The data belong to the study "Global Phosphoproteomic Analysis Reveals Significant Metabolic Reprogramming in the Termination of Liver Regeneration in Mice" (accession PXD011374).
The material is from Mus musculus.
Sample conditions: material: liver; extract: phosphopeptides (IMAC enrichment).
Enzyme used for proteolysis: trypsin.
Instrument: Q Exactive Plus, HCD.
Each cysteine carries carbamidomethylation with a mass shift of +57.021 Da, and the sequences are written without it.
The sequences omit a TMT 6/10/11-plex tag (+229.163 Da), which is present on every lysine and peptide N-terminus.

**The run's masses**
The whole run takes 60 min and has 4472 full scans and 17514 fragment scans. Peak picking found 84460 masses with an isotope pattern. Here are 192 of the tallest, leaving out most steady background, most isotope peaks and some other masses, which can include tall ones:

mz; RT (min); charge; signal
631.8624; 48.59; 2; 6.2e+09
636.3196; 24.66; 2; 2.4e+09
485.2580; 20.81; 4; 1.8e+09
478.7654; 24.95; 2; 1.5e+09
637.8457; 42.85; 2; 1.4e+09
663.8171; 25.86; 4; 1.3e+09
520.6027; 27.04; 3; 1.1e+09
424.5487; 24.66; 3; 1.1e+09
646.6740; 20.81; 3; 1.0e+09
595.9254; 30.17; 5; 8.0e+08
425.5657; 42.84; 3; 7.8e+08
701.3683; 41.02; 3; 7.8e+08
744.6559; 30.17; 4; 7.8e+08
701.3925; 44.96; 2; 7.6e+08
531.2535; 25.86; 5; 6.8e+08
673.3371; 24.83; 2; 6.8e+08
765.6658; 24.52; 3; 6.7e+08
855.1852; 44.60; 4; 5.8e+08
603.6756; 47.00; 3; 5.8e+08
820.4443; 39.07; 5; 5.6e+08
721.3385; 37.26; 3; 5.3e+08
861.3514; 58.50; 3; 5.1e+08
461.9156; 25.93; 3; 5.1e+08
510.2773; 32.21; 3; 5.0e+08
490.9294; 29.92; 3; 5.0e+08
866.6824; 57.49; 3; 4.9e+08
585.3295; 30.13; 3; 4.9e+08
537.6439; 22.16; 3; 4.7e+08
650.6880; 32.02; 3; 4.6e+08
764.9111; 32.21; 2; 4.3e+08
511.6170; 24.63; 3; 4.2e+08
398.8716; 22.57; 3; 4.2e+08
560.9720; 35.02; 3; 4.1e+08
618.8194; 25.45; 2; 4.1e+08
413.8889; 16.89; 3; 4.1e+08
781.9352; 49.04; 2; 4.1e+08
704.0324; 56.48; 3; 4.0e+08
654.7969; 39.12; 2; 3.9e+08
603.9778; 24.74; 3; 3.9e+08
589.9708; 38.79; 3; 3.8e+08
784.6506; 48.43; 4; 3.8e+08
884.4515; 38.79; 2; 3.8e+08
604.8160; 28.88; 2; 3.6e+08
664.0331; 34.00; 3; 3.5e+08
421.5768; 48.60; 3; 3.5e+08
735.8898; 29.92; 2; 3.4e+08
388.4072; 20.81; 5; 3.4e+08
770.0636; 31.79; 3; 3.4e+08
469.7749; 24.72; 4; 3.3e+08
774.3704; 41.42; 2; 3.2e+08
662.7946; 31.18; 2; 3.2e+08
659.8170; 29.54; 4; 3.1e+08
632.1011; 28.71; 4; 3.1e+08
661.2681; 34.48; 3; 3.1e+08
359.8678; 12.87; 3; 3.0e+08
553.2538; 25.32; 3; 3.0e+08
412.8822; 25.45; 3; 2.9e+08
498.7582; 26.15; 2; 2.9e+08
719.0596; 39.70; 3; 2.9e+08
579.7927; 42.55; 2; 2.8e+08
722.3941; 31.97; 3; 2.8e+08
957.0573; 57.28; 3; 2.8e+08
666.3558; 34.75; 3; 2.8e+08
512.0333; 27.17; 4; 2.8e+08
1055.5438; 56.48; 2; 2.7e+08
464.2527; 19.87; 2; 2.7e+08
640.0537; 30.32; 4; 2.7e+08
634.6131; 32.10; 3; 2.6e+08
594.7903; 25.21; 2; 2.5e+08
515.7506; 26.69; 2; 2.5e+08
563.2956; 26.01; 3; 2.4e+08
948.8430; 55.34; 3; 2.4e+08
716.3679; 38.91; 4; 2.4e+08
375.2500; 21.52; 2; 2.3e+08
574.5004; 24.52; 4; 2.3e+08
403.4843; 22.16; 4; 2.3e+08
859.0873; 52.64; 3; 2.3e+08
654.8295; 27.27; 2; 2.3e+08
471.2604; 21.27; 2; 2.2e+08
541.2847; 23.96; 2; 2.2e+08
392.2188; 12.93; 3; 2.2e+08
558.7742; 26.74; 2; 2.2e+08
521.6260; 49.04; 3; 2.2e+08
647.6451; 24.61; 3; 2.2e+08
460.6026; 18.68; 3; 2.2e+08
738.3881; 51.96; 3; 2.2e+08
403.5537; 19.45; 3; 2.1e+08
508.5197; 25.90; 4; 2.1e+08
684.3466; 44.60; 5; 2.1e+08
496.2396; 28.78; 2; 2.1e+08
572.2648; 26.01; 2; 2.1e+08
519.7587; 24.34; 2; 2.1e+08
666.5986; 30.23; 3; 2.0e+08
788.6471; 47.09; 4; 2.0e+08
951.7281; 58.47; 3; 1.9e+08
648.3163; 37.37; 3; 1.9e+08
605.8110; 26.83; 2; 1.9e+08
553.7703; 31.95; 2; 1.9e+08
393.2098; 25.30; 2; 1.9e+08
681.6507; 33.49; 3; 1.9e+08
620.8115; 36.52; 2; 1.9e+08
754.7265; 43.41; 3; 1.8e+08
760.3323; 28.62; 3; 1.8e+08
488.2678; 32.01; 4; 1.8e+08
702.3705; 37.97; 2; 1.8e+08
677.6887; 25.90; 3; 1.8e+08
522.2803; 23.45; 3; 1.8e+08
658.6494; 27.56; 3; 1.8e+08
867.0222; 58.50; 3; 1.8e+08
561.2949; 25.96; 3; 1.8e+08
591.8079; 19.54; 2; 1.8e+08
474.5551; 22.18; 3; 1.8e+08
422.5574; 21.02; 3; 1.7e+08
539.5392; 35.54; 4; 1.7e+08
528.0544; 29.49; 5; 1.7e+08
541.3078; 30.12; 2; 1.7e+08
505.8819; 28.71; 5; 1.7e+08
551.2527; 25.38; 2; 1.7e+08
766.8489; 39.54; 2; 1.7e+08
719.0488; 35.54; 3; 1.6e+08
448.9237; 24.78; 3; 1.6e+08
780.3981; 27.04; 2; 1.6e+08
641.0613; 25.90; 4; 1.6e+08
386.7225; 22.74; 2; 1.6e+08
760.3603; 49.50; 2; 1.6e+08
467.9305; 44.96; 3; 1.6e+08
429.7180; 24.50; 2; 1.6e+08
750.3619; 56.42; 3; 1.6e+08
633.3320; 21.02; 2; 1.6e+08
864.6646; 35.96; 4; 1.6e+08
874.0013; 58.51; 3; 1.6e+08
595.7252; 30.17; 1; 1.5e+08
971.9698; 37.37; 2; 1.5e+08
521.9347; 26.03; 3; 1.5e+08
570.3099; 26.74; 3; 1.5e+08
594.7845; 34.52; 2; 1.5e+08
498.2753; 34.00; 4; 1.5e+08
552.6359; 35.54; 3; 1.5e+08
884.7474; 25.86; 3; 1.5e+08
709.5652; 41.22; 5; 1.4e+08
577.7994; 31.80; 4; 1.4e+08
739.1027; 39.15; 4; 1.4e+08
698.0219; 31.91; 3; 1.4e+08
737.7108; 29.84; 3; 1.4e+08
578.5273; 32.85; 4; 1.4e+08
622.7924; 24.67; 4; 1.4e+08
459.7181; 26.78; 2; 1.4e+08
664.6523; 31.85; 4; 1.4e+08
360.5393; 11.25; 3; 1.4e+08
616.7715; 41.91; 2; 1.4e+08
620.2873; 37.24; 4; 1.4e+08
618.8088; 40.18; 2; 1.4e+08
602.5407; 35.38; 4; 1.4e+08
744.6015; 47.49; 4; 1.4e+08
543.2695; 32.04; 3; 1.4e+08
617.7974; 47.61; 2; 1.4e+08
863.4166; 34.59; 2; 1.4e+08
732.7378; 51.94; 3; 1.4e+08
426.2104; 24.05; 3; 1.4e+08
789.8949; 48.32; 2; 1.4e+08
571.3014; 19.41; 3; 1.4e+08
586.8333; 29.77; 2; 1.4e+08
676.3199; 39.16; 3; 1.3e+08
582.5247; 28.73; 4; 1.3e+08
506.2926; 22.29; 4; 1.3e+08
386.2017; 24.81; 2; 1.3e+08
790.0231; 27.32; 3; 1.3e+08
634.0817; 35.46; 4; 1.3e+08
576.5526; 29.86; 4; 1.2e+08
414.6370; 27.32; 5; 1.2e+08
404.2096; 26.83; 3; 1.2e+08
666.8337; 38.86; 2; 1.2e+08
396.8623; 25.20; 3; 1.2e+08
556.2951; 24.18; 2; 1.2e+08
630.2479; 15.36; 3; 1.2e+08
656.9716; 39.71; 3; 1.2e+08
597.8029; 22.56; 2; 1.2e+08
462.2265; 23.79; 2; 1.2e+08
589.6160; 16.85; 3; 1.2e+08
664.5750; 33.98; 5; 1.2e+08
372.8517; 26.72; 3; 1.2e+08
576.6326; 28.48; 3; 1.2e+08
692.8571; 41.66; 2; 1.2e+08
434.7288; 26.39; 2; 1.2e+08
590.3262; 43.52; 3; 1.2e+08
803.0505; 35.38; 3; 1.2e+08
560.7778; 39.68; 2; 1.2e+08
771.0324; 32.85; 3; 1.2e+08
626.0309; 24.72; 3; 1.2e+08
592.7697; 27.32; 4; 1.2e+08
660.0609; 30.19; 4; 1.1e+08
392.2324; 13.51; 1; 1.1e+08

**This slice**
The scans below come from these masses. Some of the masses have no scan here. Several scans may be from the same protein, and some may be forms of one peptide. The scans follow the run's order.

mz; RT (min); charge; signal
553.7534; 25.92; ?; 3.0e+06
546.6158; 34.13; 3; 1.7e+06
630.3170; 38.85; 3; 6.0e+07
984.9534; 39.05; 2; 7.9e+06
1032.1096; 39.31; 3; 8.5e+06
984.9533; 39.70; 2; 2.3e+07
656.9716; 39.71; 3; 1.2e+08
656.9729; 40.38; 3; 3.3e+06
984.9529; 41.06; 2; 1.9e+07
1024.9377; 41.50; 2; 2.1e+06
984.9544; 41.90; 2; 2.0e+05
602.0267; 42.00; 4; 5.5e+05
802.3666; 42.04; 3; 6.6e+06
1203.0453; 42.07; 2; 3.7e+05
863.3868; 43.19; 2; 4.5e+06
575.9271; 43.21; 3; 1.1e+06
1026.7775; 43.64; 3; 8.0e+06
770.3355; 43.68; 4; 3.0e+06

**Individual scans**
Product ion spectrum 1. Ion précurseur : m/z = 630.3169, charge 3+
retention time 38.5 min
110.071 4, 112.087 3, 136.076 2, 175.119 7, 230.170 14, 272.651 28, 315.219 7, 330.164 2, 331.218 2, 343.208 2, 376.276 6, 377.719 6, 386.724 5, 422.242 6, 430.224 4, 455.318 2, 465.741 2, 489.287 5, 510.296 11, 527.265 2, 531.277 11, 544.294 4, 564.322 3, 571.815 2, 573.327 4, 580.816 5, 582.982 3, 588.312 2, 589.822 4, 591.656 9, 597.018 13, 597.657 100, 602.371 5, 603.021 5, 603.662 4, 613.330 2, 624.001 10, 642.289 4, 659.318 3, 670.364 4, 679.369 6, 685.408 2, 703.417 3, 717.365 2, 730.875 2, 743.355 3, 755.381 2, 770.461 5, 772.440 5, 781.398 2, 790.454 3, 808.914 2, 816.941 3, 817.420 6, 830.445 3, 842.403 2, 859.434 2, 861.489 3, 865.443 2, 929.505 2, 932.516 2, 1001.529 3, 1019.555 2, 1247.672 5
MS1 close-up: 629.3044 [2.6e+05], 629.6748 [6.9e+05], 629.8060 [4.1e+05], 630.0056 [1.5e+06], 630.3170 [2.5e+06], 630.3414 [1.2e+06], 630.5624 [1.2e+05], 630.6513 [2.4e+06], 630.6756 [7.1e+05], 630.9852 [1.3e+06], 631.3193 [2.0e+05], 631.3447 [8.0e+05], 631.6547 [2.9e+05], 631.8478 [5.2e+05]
Fragment ions:
parent-H3PO4+++ 597.657
y5-H3PO4++ 272.651
tag ion 230.170
y1+ 175.119
b4+ 602.371
b3+ 489.287
b11+ 1247.672
b6-H2O+ 772.440
y8-H3PO4++ 430.224
y5-H3PO4+ 544.294
b5+ 703.417
b7+ 861.489
b6+ 790.454
y6-H3PO4+ 659.318
Imm-R-NH3 112.087
y15-H3PO4++ 730.875
b1+ 331.218
b9+ 1019.555
y9-H3PO4++ 465.741
y8-H3PO4+ 859.434
b5-H2O+ 685.408
y6-H3PO4++ 330.164
b8+ 932.516
Candidate sequences:
* TASLTSAASIDGS[Phospho]RSR, weak
* TASLTSAASIDGSRS[Phospho]R, weak
Localization is not certain.
From: Protein NDRG2 (Ndrg2, Q9QYG0)

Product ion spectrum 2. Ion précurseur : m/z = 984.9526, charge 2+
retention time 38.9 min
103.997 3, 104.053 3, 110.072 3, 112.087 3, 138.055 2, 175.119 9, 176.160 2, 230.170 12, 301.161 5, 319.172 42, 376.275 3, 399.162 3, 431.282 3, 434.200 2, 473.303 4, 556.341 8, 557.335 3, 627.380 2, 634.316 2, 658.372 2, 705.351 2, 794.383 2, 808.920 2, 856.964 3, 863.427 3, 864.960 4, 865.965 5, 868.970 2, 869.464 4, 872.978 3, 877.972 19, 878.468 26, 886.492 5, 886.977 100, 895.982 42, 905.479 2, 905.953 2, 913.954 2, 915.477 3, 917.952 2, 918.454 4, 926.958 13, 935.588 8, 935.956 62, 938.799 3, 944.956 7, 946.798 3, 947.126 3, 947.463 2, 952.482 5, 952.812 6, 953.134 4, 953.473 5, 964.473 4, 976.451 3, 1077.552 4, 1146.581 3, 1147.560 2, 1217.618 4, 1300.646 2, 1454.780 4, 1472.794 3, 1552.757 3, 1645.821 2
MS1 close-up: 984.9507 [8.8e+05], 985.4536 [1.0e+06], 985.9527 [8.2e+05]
Fragment ions:
parent-H3PO4++ 935.956
y3+ 319.172
tag ion 230.170
y1+ 175.119
b3-H3PO4+ 556.341
y3-H2O+ 301.161
b2+ 473.303
y13-H3PO4+ 1217.618
y10+ 964.473
y11+ 1077.552
b13-H3PO4+ 1552.757
Imm-R-NH3 112.087
y9+ 863.427
y12-H3PO4+ 1146.581
b4-H3PO4+ 627.380
y6+ 634.316
b5-H3PO4+ 794.383
y4+ 434.200
y7+ 705.351
Candidate sequences:
* SRT[Phospho]AS[Phospho]LTSAASIDGSR, moderate
* S[Phospho]RTAS[Phospho]LTSAASIDGSR, very weak
Localization is not certain.
From: Protein NDRG2 (Ndrg2, Q9QYG0)

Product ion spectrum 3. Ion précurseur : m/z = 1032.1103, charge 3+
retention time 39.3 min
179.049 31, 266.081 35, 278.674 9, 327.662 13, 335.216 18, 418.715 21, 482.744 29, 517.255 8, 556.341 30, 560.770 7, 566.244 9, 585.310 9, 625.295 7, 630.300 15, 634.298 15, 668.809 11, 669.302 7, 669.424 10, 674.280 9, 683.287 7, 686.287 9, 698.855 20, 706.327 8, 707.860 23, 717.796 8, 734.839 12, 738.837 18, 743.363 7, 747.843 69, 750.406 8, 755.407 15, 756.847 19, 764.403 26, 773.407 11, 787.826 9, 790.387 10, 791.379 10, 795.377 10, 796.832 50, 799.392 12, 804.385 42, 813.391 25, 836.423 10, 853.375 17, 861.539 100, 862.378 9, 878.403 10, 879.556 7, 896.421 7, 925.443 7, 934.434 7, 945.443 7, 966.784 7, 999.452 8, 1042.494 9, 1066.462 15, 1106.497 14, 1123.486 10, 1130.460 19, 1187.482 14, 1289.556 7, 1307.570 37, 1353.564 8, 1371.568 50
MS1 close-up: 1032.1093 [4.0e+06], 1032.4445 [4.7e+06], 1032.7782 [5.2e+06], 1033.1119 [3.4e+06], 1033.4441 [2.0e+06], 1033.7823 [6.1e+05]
Fragment ions:
y13+ 1371.568
b12-H2O++ 796.832
y13-CH4SO+ 1307.570
y2+ 266.081
y1+ 179.049
b3-H3PO4+ 556.341
b6-H3PO4++ 482.744
b13-H3PO4++ 813.391
b5-H3PO4++ 418.715
b12-H3PO4++ 756.847
y10+ 1130.460
b4-H3PO4++ 335.216
b13-H2O++ 853.375
b9-H3PO4++ 634.298
y10-CH4SO+ 1066.462
y11+ 1187.482
b3++ 327.662
b5-H3PO4+ 836.423
y11-CH4SO+ 1123.486
b4-H3PO4+ 669.424
b13++ 862.378
b7-H2O++ 566.244
b3-H3PO4++ 278.674
b9-H2O++ 674.280
y13++ 686.287
b11-H3PO4++ 706.327
y13-H2O+ 1353.564
parent-H3PO4+++ 999.452
b10-H2O++ 717.796
b9++ 683.287
Candidate sequences:
* S[Phospho]RTLS[Phospho]QSSESGTLPSGPPGHTM[Oxidation]EVSC, moderate
* SRT[Phospho]LS[Phospho]QSSESGTLPSGPPGHTM[Oxidation]EVSC, very weak
Localization is not certain.
From: Protein NDRG2 (Ndrg2, Q9QYG0)

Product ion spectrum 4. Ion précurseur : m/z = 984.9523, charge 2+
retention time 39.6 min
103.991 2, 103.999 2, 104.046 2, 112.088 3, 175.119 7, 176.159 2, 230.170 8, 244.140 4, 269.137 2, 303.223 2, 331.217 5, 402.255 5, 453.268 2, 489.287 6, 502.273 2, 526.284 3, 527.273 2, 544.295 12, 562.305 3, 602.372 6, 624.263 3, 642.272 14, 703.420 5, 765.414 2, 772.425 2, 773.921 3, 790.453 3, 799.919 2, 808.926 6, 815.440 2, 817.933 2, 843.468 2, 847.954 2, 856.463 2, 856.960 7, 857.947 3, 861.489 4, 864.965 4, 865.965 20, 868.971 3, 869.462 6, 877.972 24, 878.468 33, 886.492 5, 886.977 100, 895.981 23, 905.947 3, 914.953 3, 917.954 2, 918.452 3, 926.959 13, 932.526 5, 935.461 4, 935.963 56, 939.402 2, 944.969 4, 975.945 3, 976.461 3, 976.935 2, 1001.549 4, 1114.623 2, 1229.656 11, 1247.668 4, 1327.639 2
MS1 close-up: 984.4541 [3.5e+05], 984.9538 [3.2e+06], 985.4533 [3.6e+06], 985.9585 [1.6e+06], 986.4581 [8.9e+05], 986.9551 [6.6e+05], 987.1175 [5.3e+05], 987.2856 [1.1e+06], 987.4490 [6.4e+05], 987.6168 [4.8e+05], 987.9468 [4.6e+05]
Fragment ions:
parent-H3PO4++ 935.963
y5+ 642.272
y5-H3PO4+ 544.295
b11-H3PO4+ 1229.656
tag ion 230.170
y1+ 175.119
b3+ 489.287
b4+ 602.372
b1+ 331.217
b5+ 703.420
b2+ 402.255
b8+ 932.526
y2-H3PO4+ 244.140
b9-H3PO4+ 1001.549
b7+ 861.489
b6+ 790.453
Imm-R-NH3 112.088
y5-H2O+ 624.263
parent-H2O++ 975.945
b11+ 1327.639
b14-H3PO4++ 765.414
y8-H3PO4+ 939.402
b10-H3PO4+ 1114.623
a1+ 303.223
Candidate sequences:
* TASLTSAAS[Phospho]IDGSRS[Phospho]R, strong
From: Protein NDRG2 (Ndrg2, Q9QYG0)

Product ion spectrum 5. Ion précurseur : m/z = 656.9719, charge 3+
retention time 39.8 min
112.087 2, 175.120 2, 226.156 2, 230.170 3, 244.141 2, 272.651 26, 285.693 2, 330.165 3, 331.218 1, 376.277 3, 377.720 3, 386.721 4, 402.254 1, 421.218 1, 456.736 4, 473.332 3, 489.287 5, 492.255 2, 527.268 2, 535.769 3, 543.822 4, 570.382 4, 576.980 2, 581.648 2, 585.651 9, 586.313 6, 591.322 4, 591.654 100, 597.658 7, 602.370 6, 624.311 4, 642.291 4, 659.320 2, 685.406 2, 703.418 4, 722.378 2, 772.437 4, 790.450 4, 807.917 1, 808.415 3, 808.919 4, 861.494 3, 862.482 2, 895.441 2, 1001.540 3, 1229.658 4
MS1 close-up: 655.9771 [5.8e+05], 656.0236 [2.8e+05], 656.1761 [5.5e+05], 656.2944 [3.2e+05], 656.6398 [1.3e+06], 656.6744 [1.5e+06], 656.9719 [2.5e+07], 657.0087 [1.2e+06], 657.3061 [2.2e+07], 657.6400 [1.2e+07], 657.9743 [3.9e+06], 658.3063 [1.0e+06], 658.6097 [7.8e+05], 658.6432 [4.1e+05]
Same neutral mass as scan 4, at another charge and at about the same time. Shared peaks include scan 4's b1+, b2+, b3+, b4+, b5+, b6+, b7+ and y1+.
Fragment ions:
y5-H3PO4++ 272.651
b4+ 602.370
b3+ 489.287
b6-H2O+ 772.437
b5+ 703.418
parent-H3PO4+++ 624.311
b11-H3PO4+ 1229.658
b6+ 790.450
tag ion 230.170
b7+ 861.494
y6-H3PO4++ 330.165
b9-H3PO4+ 1001.540
b5-H2O+ 685.406
y6-H3PO4+ 659.320
y2-H3PO4+ 244.141
Imm-R-NH3 112.087
y1+ 175.120
b1+ 331.218
b2+ 402.254
Candidate sequences:
* TASLTSAAS[Phospho]IDGSRS[Phospho]R, moderate
* TASLTSAAS[Phospho]IDGS[Phospho]RSR, very weak
Localization is not certain.
From: Protein NDRG2 (Ndrg2, Q9QYG0)

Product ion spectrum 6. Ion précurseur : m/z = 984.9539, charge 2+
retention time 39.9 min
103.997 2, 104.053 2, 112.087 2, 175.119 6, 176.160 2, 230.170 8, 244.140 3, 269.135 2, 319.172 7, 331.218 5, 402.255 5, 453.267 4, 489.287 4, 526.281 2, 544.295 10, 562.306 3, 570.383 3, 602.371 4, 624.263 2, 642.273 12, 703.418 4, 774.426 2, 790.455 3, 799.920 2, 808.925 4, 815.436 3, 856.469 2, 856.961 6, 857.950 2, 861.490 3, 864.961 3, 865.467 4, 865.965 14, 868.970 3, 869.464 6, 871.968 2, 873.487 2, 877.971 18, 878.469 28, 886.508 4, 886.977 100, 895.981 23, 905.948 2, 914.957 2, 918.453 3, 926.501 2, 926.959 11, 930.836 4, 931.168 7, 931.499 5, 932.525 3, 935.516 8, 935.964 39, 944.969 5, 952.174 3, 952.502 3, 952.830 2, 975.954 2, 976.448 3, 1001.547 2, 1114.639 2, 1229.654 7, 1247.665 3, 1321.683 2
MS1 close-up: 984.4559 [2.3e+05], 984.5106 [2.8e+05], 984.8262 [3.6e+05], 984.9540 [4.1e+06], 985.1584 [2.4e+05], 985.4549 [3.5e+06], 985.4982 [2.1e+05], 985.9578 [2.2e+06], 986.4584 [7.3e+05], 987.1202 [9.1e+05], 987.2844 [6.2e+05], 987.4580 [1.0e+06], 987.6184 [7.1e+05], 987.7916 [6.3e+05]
The same precursor as scan 4 and at about the same time. Shared peaks include scan 4's b3+, b4+, b5+, b6+, b7+, b8+, y1+ and y5+.
Fragment ions:
parent-H3PO4++ 935.964
y5+ 642.273
y5-H3PO4+ 544.295
tag ion 230.170
b11-H3PO4+ 1229.654
y1+ 175.119
b1+ 331.218
b2+ 402.255
b3+ 489.287
b5+ 703.418
b4+ 602.371
b8+ 932.525
b7+ 861.490
y2-H3PO4+ 244.140
b6+ 790.455
parent-NH3++ 976.448
b9-H3PO4+ 1001.547
y5-H2O+ 624.263
parent-H2O++ 975.954
Imm-R-NH3 112.087
b10-H3PO4+ 1114.639
Candidate sequences:
* TASLTSAAS[Phospho]IDGSRS[Phospho]R, strong
From: Protein NDRG2 (Ndrg2, Q9QYG0)

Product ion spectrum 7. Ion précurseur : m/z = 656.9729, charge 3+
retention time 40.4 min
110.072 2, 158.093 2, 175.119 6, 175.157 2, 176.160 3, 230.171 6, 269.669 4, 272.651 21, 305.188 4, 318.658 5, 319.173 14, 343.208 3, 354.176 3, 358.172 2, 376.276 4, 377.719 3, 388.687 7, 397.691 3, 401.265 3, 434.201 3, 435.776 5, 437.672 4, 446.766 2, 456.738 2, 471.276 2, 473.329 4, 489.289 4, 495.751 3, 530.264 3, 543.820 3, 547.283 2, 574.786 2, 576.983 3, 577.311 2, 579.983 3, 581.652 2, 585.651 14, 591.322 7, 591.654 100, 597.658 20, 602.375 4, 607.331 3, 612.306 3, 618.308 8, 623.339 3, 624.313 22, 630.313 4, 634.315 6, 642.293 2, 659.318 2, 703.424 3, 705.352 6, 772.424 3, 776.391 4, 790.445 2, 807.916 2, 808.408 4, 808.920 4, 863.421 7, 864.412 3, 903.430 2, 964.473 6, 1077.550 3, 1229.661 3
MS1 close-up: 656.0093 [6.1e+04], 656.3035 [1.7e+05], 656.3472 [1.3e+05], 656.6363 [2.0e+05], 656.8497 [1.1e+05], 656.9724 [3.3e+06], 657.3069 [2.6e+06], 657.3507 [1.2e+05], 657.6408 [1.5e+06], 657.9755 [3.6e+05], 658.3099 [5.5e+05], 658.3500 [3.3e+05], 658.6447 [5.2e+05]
Fragment ions:
parent-H3PO4+++ 624.313
y3+ 319.173
y9+ 863.421
tag ion 230.171
y6+ 634.315
y1+ 175.119
y7+ 705.352
y10+ 964.473
b3-H3PO4++ 318.658
y8+ 776.391
b5-H2O++ 437.672
b4-H3PO4++ 354.176
b5-H3PO4++ 397.691
y4+ 434.201
y11+ 1077.550
y1-NH3+ 158.093
y5+ 547.283
Candidate sequences:
* S[Phospho]RT[Phospho]ASLTSAASIDGSR, strong
From: Protein NDRG2 (Ndrg2, Q9QYG0)

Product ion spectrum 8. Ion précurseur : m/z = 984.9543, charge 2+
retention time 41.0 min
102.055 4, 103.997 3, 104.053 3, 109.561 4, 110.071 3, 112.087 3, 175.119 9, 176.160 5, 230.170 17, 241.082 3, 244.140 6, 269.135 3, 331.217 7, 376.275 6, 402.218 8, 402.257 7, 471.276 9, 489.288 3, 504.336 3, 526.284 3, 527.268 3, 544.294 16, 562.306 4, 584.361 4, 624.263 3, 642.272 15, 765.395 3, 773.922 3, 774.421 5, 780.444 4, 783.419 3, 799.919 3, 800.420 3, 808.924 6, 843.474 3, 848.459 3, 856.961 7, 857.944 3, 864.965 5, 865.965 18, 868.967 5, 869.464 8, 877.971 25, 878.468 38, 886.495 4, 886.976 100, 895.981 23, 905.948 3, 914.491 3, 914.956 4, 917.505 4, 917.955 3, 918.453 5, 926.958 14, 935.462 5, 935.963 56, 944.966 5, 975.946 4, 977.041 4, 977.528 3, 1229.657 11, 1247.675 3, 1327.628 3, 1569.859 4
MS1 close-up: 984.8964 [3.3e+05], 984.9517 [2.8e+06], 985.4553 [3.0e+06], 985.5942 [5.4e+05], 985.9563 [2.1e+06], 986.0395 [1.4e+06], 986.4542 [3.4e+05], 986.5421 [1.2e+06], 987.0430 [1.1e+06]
Fragment ions:
parent-H3PO4++ 935.963
tag ion 230.170
y5-H3PO4+ 544.294
y5+ 642.272
b11-H3PO4+ 1229.657
y1+ 175.119
b3-H2O+ 471.276
b1+ 331.217
b2+ 402.257
y2-H3PO4+ 244.140
b4-H2O+ 584.361
parent-H2O++ 975.946
b11+ 1327.628
y5-H2O+ 624.263
Imm-R-NH3 112.087
b7-H3PO4+ 843.474
b3+ 489.288
Candidate sequences:
* TASLT[Phospho]SAASIDGSRS[Phospho]R, very weak
* TASLTSAAS[Phospho]IDGSRS[Phospho]R, very weak
* TASLTS[Phospho]AASIDGSRS[Phospho]R, very weak
* TAS[Phospho]LTSAASIDGSRS[Phospho]R, very weak
Localization is not certain.
From: Protein NDRG2 (Ndrg2, Q9QYG0)

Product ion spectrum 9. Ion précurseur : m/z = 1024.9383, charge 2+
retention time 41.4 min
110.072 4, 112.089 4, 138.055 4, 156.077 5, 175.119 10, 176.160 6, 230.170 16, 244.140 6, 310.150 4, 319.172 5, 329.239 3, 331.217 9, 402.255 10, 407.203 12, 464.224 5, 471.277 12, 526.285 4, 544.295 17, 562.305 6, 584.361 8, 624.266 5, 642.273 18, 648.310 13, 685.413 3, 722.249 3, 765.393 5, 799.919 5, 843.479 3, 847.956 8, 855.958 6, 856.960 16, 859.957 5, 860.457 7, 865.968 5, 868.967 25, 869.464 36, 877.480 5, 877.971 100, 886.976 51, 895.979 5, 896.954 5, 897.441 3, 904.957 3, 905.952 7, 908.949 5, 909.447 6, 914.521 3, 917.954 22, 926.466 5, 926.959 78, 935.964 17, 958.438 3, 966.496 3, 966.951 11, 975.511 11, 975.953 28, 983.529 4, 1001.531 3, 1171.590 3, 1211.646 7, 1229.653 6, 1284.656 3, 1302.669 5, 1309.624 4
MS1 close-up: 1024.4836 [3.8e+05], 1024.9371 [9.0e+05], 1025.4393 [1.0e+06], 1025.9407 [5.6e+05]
Relative to scan 6, this peptide measures about 79.97 Da heavier. The peaks in common include scan 6's b1+, b2+, y1+ and y5+.
Fragment ions:
parent-H3PO4++ 975.953
y5+ 642.273
y5-H3PO4+ 544.295
tag ion 230.170
b3-H3PO4+ 471.277
b2+ 402.255
y1+ 175.119
b1+ 331.217
b4-H3PO4+ 584.361
y2-H3PO4+ 244.140
y5-H2O+ 624.266
b11-H3PO4+ 1309.624
b5-H3PO4+ 685.413
b8-H3PO4+ 914.521
b7-H3PO4+ 843.479
Candidate sequences:
* TAS[Phospho]LTSAAS[Phospho]IDGSRS[Phospho]R, moderate
* TASLT[Phospho]SAAS[Phospho]IDGSRS[Phospho]R, very weak
* TASLTS[Phospho]AAS[Phospho]IDGSRS[Phospho]R, very weak
* TAS[Phospho]LTSAAS[Phospho]IDGS[Phospho]RSR, very weak
Localization is not certain.
From: Protein NDRG2 (Ndrg2, Q9QYG0)

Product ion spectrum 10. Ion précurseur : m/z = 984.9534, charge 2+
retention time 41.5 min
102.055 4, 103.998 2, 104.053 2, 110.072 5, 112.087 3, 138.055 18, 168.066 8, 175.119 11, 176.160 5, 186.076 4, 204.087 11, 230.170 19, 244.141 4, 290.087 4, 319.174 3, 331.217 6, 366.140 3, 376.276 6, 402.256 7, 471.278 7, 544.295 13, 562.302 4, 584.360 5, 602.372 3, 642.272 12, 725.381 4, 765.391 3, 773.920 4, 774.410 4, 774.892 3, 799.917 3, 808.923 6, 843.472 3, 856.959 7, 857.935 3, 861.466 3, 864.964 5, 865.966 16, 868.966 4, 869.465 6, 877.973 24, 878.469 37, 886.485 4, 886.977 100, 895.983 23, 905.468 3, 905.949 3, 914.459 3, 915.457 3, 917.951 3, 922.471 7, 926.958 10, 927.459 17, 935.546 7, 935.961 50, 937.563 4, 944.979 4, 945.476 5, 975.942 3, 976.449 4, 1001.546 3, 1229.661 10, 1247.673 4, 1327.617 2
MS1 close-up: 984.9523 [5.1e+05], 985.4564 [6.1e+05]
Fragment ions:
parent-H3PO4++ 935.961
tag ion 230.170
y5-H3PO4+ 544.295
y5+ 642.272
y1+ 175.119
b11-H3PO4+ 1229.661
b3-H2O+ 471.278
b2+ 402.256
b1+ 331.217
b4-H2O+ 584.360
y2-H3PO4+ 244.141
parent-NH3++ 976.449
Imm-R-NH3 112.087
b9-H3PO4+ 1001.546
b4+ 602.372
parent-H2O++ 975.942
b7-H3PO4+ 843.472
b11+ 1327.617
Candidate sequences:
* TASLT[Phospho]SAASIDGSRS[Phospho]R, very weak
* TAS[Phospho]LTSAASIDGSRS[Phospho]R, very weak
* TASLTS[Phospho]AASIDGSRS[Phospho]R, very weak
* TASLTSAAS[Phospho]IDGSRS[Phospho]R, very weak
Localization is not certain.
From: Protein NDRG2 (Ndrg2, Q9QYG0)

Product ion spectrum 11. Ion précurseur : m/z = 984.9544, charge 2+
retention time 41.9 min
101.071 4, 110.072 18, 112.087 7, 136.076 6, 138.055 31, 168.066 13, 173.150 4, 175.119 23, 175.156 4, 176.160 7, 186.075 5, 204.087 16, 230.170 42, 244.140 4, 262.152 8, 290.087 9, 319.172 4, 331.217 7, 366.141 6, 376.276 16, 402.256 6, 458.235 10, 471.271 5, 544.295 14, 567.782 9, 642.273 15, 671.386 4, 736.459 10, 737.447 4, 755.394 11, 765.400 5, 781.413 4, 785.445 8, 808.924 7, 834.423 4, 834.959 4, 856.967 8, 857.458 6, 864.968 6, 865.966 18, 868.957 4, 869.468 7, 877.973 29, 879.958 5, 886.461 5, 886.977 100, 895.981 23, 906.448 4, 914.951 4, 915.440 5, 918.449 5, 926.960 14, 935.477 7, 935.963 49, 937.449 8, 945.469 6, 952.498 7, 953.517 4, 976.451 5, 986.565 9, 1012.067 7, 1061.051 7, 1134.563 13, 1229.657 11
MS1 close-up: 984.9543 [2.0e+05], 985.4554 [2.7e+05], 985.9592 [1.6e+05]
Fragment ions:
parent-H3PO4++ 935.963
tag ion 230.170
y1+ 175.119
y5+ 642.273
y5-H3PO4+ 544.295
b11-H3PO4+ 1229.657
y2+ 262.152
b1+ 331.217
Imm-R-NH3 112.087
b2+ 402.256
parent-NH3++ 976.451
y2-H2O+ 244.140
Candidate sequences:
* TAS[Phospho]LTSAASIDGS[Phospho]RSR, very weak
* TAS[Phospho]LTSAASIDGSRS[Phospho]R, very weak
Localization is not certain.
From: Protein NDRG2 (Ndrg2, Q9QYG0), if the peptide is right

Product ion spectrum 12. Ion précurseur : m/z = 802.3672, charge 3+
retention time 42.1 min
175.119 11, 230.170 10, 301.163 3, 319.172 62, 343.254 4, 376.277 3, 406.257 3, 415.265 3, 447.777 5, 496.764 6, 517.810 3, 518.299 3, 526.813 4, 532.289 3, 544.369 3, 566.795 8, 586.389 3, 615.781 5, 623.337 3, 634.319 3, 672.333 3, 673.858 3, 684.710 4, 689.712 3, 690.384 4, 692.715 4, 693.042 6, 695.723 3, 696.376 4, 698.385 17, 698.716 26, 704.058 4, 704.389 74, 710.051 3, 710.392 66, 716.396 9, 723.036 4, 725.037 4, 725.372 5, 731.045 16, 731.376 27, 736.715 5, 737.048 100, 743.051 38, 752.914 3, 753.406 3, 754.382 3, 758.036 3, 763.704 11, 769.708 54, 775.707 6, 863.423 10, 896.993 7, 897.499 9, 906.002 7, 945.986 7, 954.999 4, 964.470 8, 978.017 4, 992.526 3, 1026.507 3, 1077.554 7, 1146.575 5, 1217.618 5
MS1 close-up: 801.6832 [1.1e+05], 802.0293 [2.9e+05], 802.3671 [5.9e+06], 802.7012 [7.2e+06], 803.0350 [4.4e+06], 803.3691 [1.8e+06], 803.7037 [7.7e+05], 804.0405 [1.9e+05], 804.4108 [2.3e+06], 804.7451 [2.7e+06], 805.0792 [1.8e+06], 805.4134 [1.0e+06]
Against scan 7, the neutral mass is about 436.18 Da heavier. The peaks in common include that scan's y1+, y3+, y6+, y9+, y10+ and y11+.
Fragment ions:
y3+ 319.172
parent-H3PO4+++ 769.708
y1+ 175.119
tag ion 230.170
y9+ 863.423
y10+ 964.470
y11+ 1077.554
b6-H3PO4++ 496.764
y12-H3PO4+ 1146.575
b8-H3PO4++ 615.781
y13-H3PO4+ 1217.618
b1+ 343.254
b7-H3PO4++ 532.289
b6-H3PO4+ 992.526
b3+ 586.389
y6+ 634.319
y3-H2O+ 301.163
b5-H3PO4++ 406.257
Candidate sequences:
* LSRS[Phospho]RT[Phospho]AS[Phospho]LTSAASIDGSR, strong
* LS[Phospho]RSRT[Phospho]AS[Phospho]LTSAASIDGSR, very weak
Localization is not certain.
From: Protein NDRG2 (Ndrg2, Q9QYG0)

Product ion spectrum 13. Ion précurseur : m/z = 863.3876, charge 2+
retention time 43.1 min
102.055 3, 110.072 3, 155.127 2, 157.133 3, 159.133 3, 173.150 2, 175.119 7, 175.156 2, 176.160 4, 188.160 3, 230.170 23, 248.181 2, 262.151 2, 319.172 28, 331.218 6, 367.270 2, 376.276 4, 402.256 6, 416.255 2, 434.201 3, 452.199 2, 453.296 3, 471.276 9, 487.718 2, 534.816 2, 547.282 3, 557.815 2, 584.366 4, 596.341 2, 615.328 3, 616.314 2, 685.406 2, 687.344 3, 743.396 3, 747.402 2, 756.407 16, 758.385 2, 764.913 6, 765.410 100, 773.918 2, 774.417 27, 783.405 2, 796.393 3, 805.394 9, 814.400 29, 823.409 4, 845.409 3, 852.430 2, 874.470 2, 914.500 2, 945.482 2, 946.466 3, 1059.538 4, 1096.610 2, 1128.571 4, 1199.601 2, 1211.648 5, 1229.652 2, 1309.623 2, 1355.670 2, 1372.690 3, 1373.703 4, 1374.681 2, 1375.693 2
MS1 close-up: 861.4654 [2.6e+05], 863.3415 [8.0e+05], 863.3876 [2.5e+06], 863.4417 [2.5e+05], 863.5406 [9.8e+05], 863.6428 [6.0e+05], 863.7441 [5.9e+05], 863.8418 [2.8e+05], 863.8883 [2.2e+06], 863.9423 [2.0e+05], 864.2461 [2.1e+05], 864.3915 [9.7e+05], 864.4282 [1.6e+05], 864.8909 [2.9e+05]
Against scan 4, this peptide measures about 243.13 Da lighter. Recurring here: scan 4's b1+, b2+ and y1+.
Fragment ions:
parent-H3PO4++ 814.400
y3+ 319.172
tag ion 230.170
b3-H3PO4+ 471.276
y1+ 175.119
b1+ 331.218
b2+ 402.256
y11-H3PO4+ 1059.538
b4-H3PO4+ 584.366
y9-H3PO4+ 845.409
y10-H3PO4+ 946.466
y4+ 434.201
y5+ 547.282
y7-H3PO4+ 687.344
b5-H3PO4+ 685.406
y8-H3PO4+ 758.385
b11-H3PO4+ 1309.623
y2+ 262.151
Candidate sequences:
* TAS[Phospho]LTSAAS[Phospho]IDGSR, very strong
From: Protein NDRG2 (Ndrg2, Q9QYG0)

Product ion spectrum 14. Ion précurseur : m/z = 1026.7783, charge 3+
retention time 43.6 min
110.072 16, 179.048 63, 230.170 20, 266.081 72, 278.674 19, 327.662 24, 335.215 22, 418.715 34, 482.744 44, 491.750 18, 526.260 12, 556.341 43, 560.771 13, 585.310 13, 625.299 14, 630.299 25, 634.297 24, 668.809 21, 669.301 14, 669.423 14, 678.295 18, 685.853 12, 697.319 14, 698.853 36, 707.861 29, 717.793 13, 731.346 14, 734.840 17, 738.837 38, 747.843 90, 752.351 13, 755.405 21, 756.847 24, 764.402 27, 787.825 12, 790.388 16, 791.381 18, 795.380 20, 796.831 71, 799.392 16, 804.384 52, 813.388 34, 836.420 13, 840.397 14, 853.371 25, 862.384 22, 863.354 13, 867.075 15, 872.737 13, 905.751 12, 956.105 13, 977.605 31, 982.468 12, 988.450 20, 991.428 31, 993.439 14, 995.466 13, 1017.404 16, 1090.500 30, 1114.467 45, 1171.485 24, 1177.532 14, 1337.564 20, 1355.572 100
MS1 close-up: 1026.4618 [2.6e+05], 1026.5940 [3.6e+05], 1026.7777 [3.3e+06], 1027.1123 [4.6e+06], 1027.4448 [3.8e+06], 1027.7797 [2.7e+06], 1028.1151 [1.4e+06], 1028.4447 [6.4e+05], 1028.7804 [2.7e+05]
Fragment ions:
y13+ 1355.572
y2+ 266.081
b12-H2O++ 796.831
y1+ 179.048
y10+ 1114.467
b6-H3PO4++ 482.744
b3-H3PO4+ 556.341
b13-H3PO4++ 813.388
b5-H3PO4++ 418.715
b13-H2O++ 853.371
b9-H3PO4++ 634.297
b3++ 327.662
y11+ 1171.485
b12-H3PO4++ 756.847
b4-H3PO4++ 335.215
b13++ 862.384
y13-H2O+ 1337.564
tag ion 230.170
b3-H3PO4++ 278.674
y13++ 678.295
y14++ 734.840
Imm-H 110.072
y9+ 1017.404
b4-H3PO4+ 669.423
b10-H2O++ 717.793
b5-H3PO4+ 836.420
b17-H3PO4++ 982.468
b7-H3PO4++ 526.260
Candidate sequences:
* S[Phospho]RTLS[Phospho]QSSESGTLPSGPPGHTMEVSC, moderate
* SRT[Phospho]LS[Phospho]QSSESGTLPSGPPGHTMEVSC, very weak
Localization is not certain.
From: Protein NDRG2 (Ndrg2, Q9QYG0)

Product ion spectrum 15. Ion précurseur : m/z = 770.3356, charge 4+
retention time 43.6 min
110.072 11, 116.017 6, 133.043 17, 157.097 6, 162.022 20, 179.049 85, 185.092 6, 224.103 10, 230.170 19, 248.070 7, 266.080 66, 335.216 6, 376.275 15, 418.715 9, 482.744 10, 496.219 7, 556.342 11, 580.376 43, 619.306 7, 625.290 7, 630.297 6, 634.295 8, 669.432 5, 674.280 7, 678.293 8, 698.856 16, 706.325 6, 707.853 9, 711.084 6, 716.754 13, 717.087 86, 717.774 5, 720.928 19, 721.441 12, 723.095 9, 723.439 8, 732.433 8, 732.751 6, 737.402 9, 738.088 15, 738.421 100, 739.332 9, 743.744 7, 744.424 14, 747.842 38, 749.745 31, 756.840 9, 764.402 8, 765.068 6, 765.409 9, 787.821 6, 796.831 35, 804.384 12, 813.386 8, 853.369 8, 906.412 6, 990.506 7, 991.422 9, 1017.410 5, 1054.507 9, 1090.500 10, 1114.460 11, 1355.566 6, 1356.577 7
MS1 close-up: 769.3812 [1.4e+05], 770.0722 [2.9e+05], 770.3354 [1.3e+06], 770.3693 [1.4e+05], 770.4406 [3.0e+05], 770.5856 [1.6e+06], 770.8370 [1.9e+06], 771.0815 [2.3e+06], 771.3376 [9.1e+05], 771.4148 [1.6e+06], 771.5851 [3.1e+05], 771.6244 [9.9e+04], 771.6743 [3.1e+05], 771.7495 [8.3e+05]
Fragment ions:
y1+ 179.049
y2+ 266.080
b12-H2O++ 796.831
tag ion 230.170
Imm-C(cam) 133.043
y10+ 1114.460
Imm-H 110.072
b3-H3PO4+ 556.342
b6-H3PO4++ 482.744
b5-H3PO4++ 418.715
b12-H3PO4++ 756.840
b9-H3PO4++ 634.295
y13++ 678.293
b13-H3PO4++ 813.386
b13-H2O++ 853.369
b9-H2O++ 674.280
y2-H2O+ 248.070
y13+ 13C 1356.577
y13+ 1355.566
b11-H3PO4++ 706.325
b4-H3PO4++ 335.216
y9+ 1017.410
b4-H3PO4+ 669.432
Candidate sequences:
* S[Phospho]RTLS[Phospho]QSSESGTLPSGPPGHTMEVSC, weak
* SRT[Phospho]LS[Phospho]QSSESGTLPSGPPGHTMEVSC, very weak
Localization is not certain.
From: Protein NDRG2 (Ndrg2, Q9QYG0)

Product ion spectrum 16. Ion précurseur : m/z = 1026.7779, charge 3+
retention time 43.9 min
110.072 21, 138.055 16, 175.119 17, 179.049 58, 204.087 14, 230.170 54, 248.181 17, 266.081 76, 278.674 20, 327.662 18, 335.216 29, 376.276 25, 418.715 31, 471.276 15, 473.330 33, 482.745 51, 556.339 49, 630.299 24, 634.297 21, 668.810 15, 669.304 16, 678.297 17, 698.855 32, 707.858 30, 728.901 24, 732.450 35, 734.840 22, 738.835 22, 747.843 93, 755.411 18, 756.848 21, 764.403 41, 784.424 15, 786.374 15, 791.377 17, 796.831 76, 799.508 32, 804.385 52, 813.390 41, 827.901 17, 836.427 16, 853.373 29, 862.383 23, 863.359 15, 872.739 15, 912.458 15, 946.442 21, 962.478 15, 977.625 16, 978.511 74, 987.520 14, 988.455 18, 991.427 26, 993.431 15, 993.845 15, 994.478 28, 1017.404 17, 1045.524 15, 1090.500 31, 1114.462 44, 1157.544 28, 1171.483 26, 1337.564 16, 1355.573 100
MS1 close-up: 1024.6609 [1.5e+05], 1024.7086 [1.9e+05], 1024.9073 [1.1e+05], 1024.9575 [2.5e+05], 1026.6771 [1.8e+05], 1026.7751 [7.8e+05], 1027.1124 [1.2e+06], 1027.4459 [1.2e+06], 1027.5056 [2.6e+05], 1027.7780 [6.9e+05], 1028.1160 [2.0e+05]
Fragment ions:
y13+ 1355.573
b12-H2O++ 796.831
y2+ 266.081
y1+ 179.049
tag ion 230.170
b6-H3PO4++ 482.745
b3-H3PO4+ 556.339
y10+ 1114.462
b13-H3PO4++ 813.390
b5-H3PO4++ 418.715
b4-H3PO4++ 335.216
b13-H2O++ 853.373
y11+ 1171.483
b13++ 862.383
y14++ 734.840
b12-H3PO4++ 756.848
b9-H3PO4++ 634.297
Imm-H 110.072
b3-H3PO4++ 278.674
b3++ 327.662
y9+ 1017.404
y13++ 678.297
b5-H3PO4+ 836.427
y13-H2O+ 1337.564
Candidate sequences:
* S[Phospho]RTLS[Phospho]QSSESGTLPSGPPGHTMEVSC, moderate
* SRT[Phospho]LS[Phospho]QSSESGTLPSGPPGHTMEVSC, very weak
Localization is not certain.
From: Protein NDRG2 (Ndrg2, Q9QYG0)

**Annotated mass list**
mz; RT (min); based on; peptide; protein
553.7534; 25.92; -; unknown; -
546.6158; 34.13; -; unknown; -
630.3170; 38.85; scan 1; TASLTSAASIDGS[Phospho]RSR (site uncertain); Ndrg2
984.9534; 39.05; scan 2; SRT[Phospho]AS[Phospho]LTSAASIDGSR (site uncertain); Ndrg2
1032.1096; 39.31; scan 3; S[Phospho]RTLS[Phospho]QSSESGTLPSGPPGHTM[Oxidation]EVSC (site uncertain); Ndrg2
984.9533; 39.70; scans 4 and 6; TASLTSAAS[Phospho]IDGSRS[Phospho]R; Ndrg2
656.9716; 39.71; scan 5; TASLTSAAS[Phospho]IDGSRS[Phospho]R (site uncertain); Ndrg2
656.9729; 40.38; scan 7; S[Phospho]RT[Phospho]ASLTSAASIDGSR; Ndrg2
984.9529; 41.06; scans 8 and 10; TASLT[Phospho]SAASIDGSRS[Phospho]R (site uncertain); Ndrg2
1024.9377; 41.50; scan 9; TAS[Phospho]LTSAAS[Phospho]IDGSRS[Phospho]R (site uncertain); Ndrg2
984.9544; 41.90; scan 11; TAS[Phospho]LTSAASIDGS[Phospho]RSR (only a guess); Ndrg2, if the peptide is right
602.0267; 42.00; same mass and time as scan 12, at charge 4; LSRS[Phospho]RT[Phospho]AS[Phospho]LTSAASIDGSR (site uncertain); Ndrg2
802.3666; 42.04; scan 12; LSRS[Phospho]RT[Phospho]AS[Phospho]LTSAASIDGSR (site uncertain); Ndrg2
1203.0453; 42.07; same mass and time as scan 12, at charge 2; LSRS[Phospho]RT[Phospho]AS[Phospho]LTSAASIDGSR (site uncertain); Ndrg2
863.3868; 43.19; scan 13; TAS[Phospho]LTSAAS[Phospho]IDGSR; Ndrg2
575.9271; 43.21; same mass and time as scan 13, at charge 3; TAS[Phospho]LTSAAS[Phospho]IDGSR; Ndrg2
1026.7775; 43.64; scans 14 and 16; S[Phospho]RTLS[Phospho]QSSESGTLPSGPPGHTMEVSC (site uncertain); Ndrg2
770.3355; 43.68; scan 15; S[Phospho]RTLS[Phospho]QSSESGTLPSGPPGHTMEVSC (site uncertain); Ndrg2

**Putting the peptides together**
- Scans 1, 2, 3, 4, 5, 6, 7, 8, 9, 10, 12, 13, 14, 15 and 16: 5 peptides of Protein NDRG2 (Ndrg2, Q9QYG0). These scans cover residues 325-371 of its 371 residues. Scan 11 may belong here too.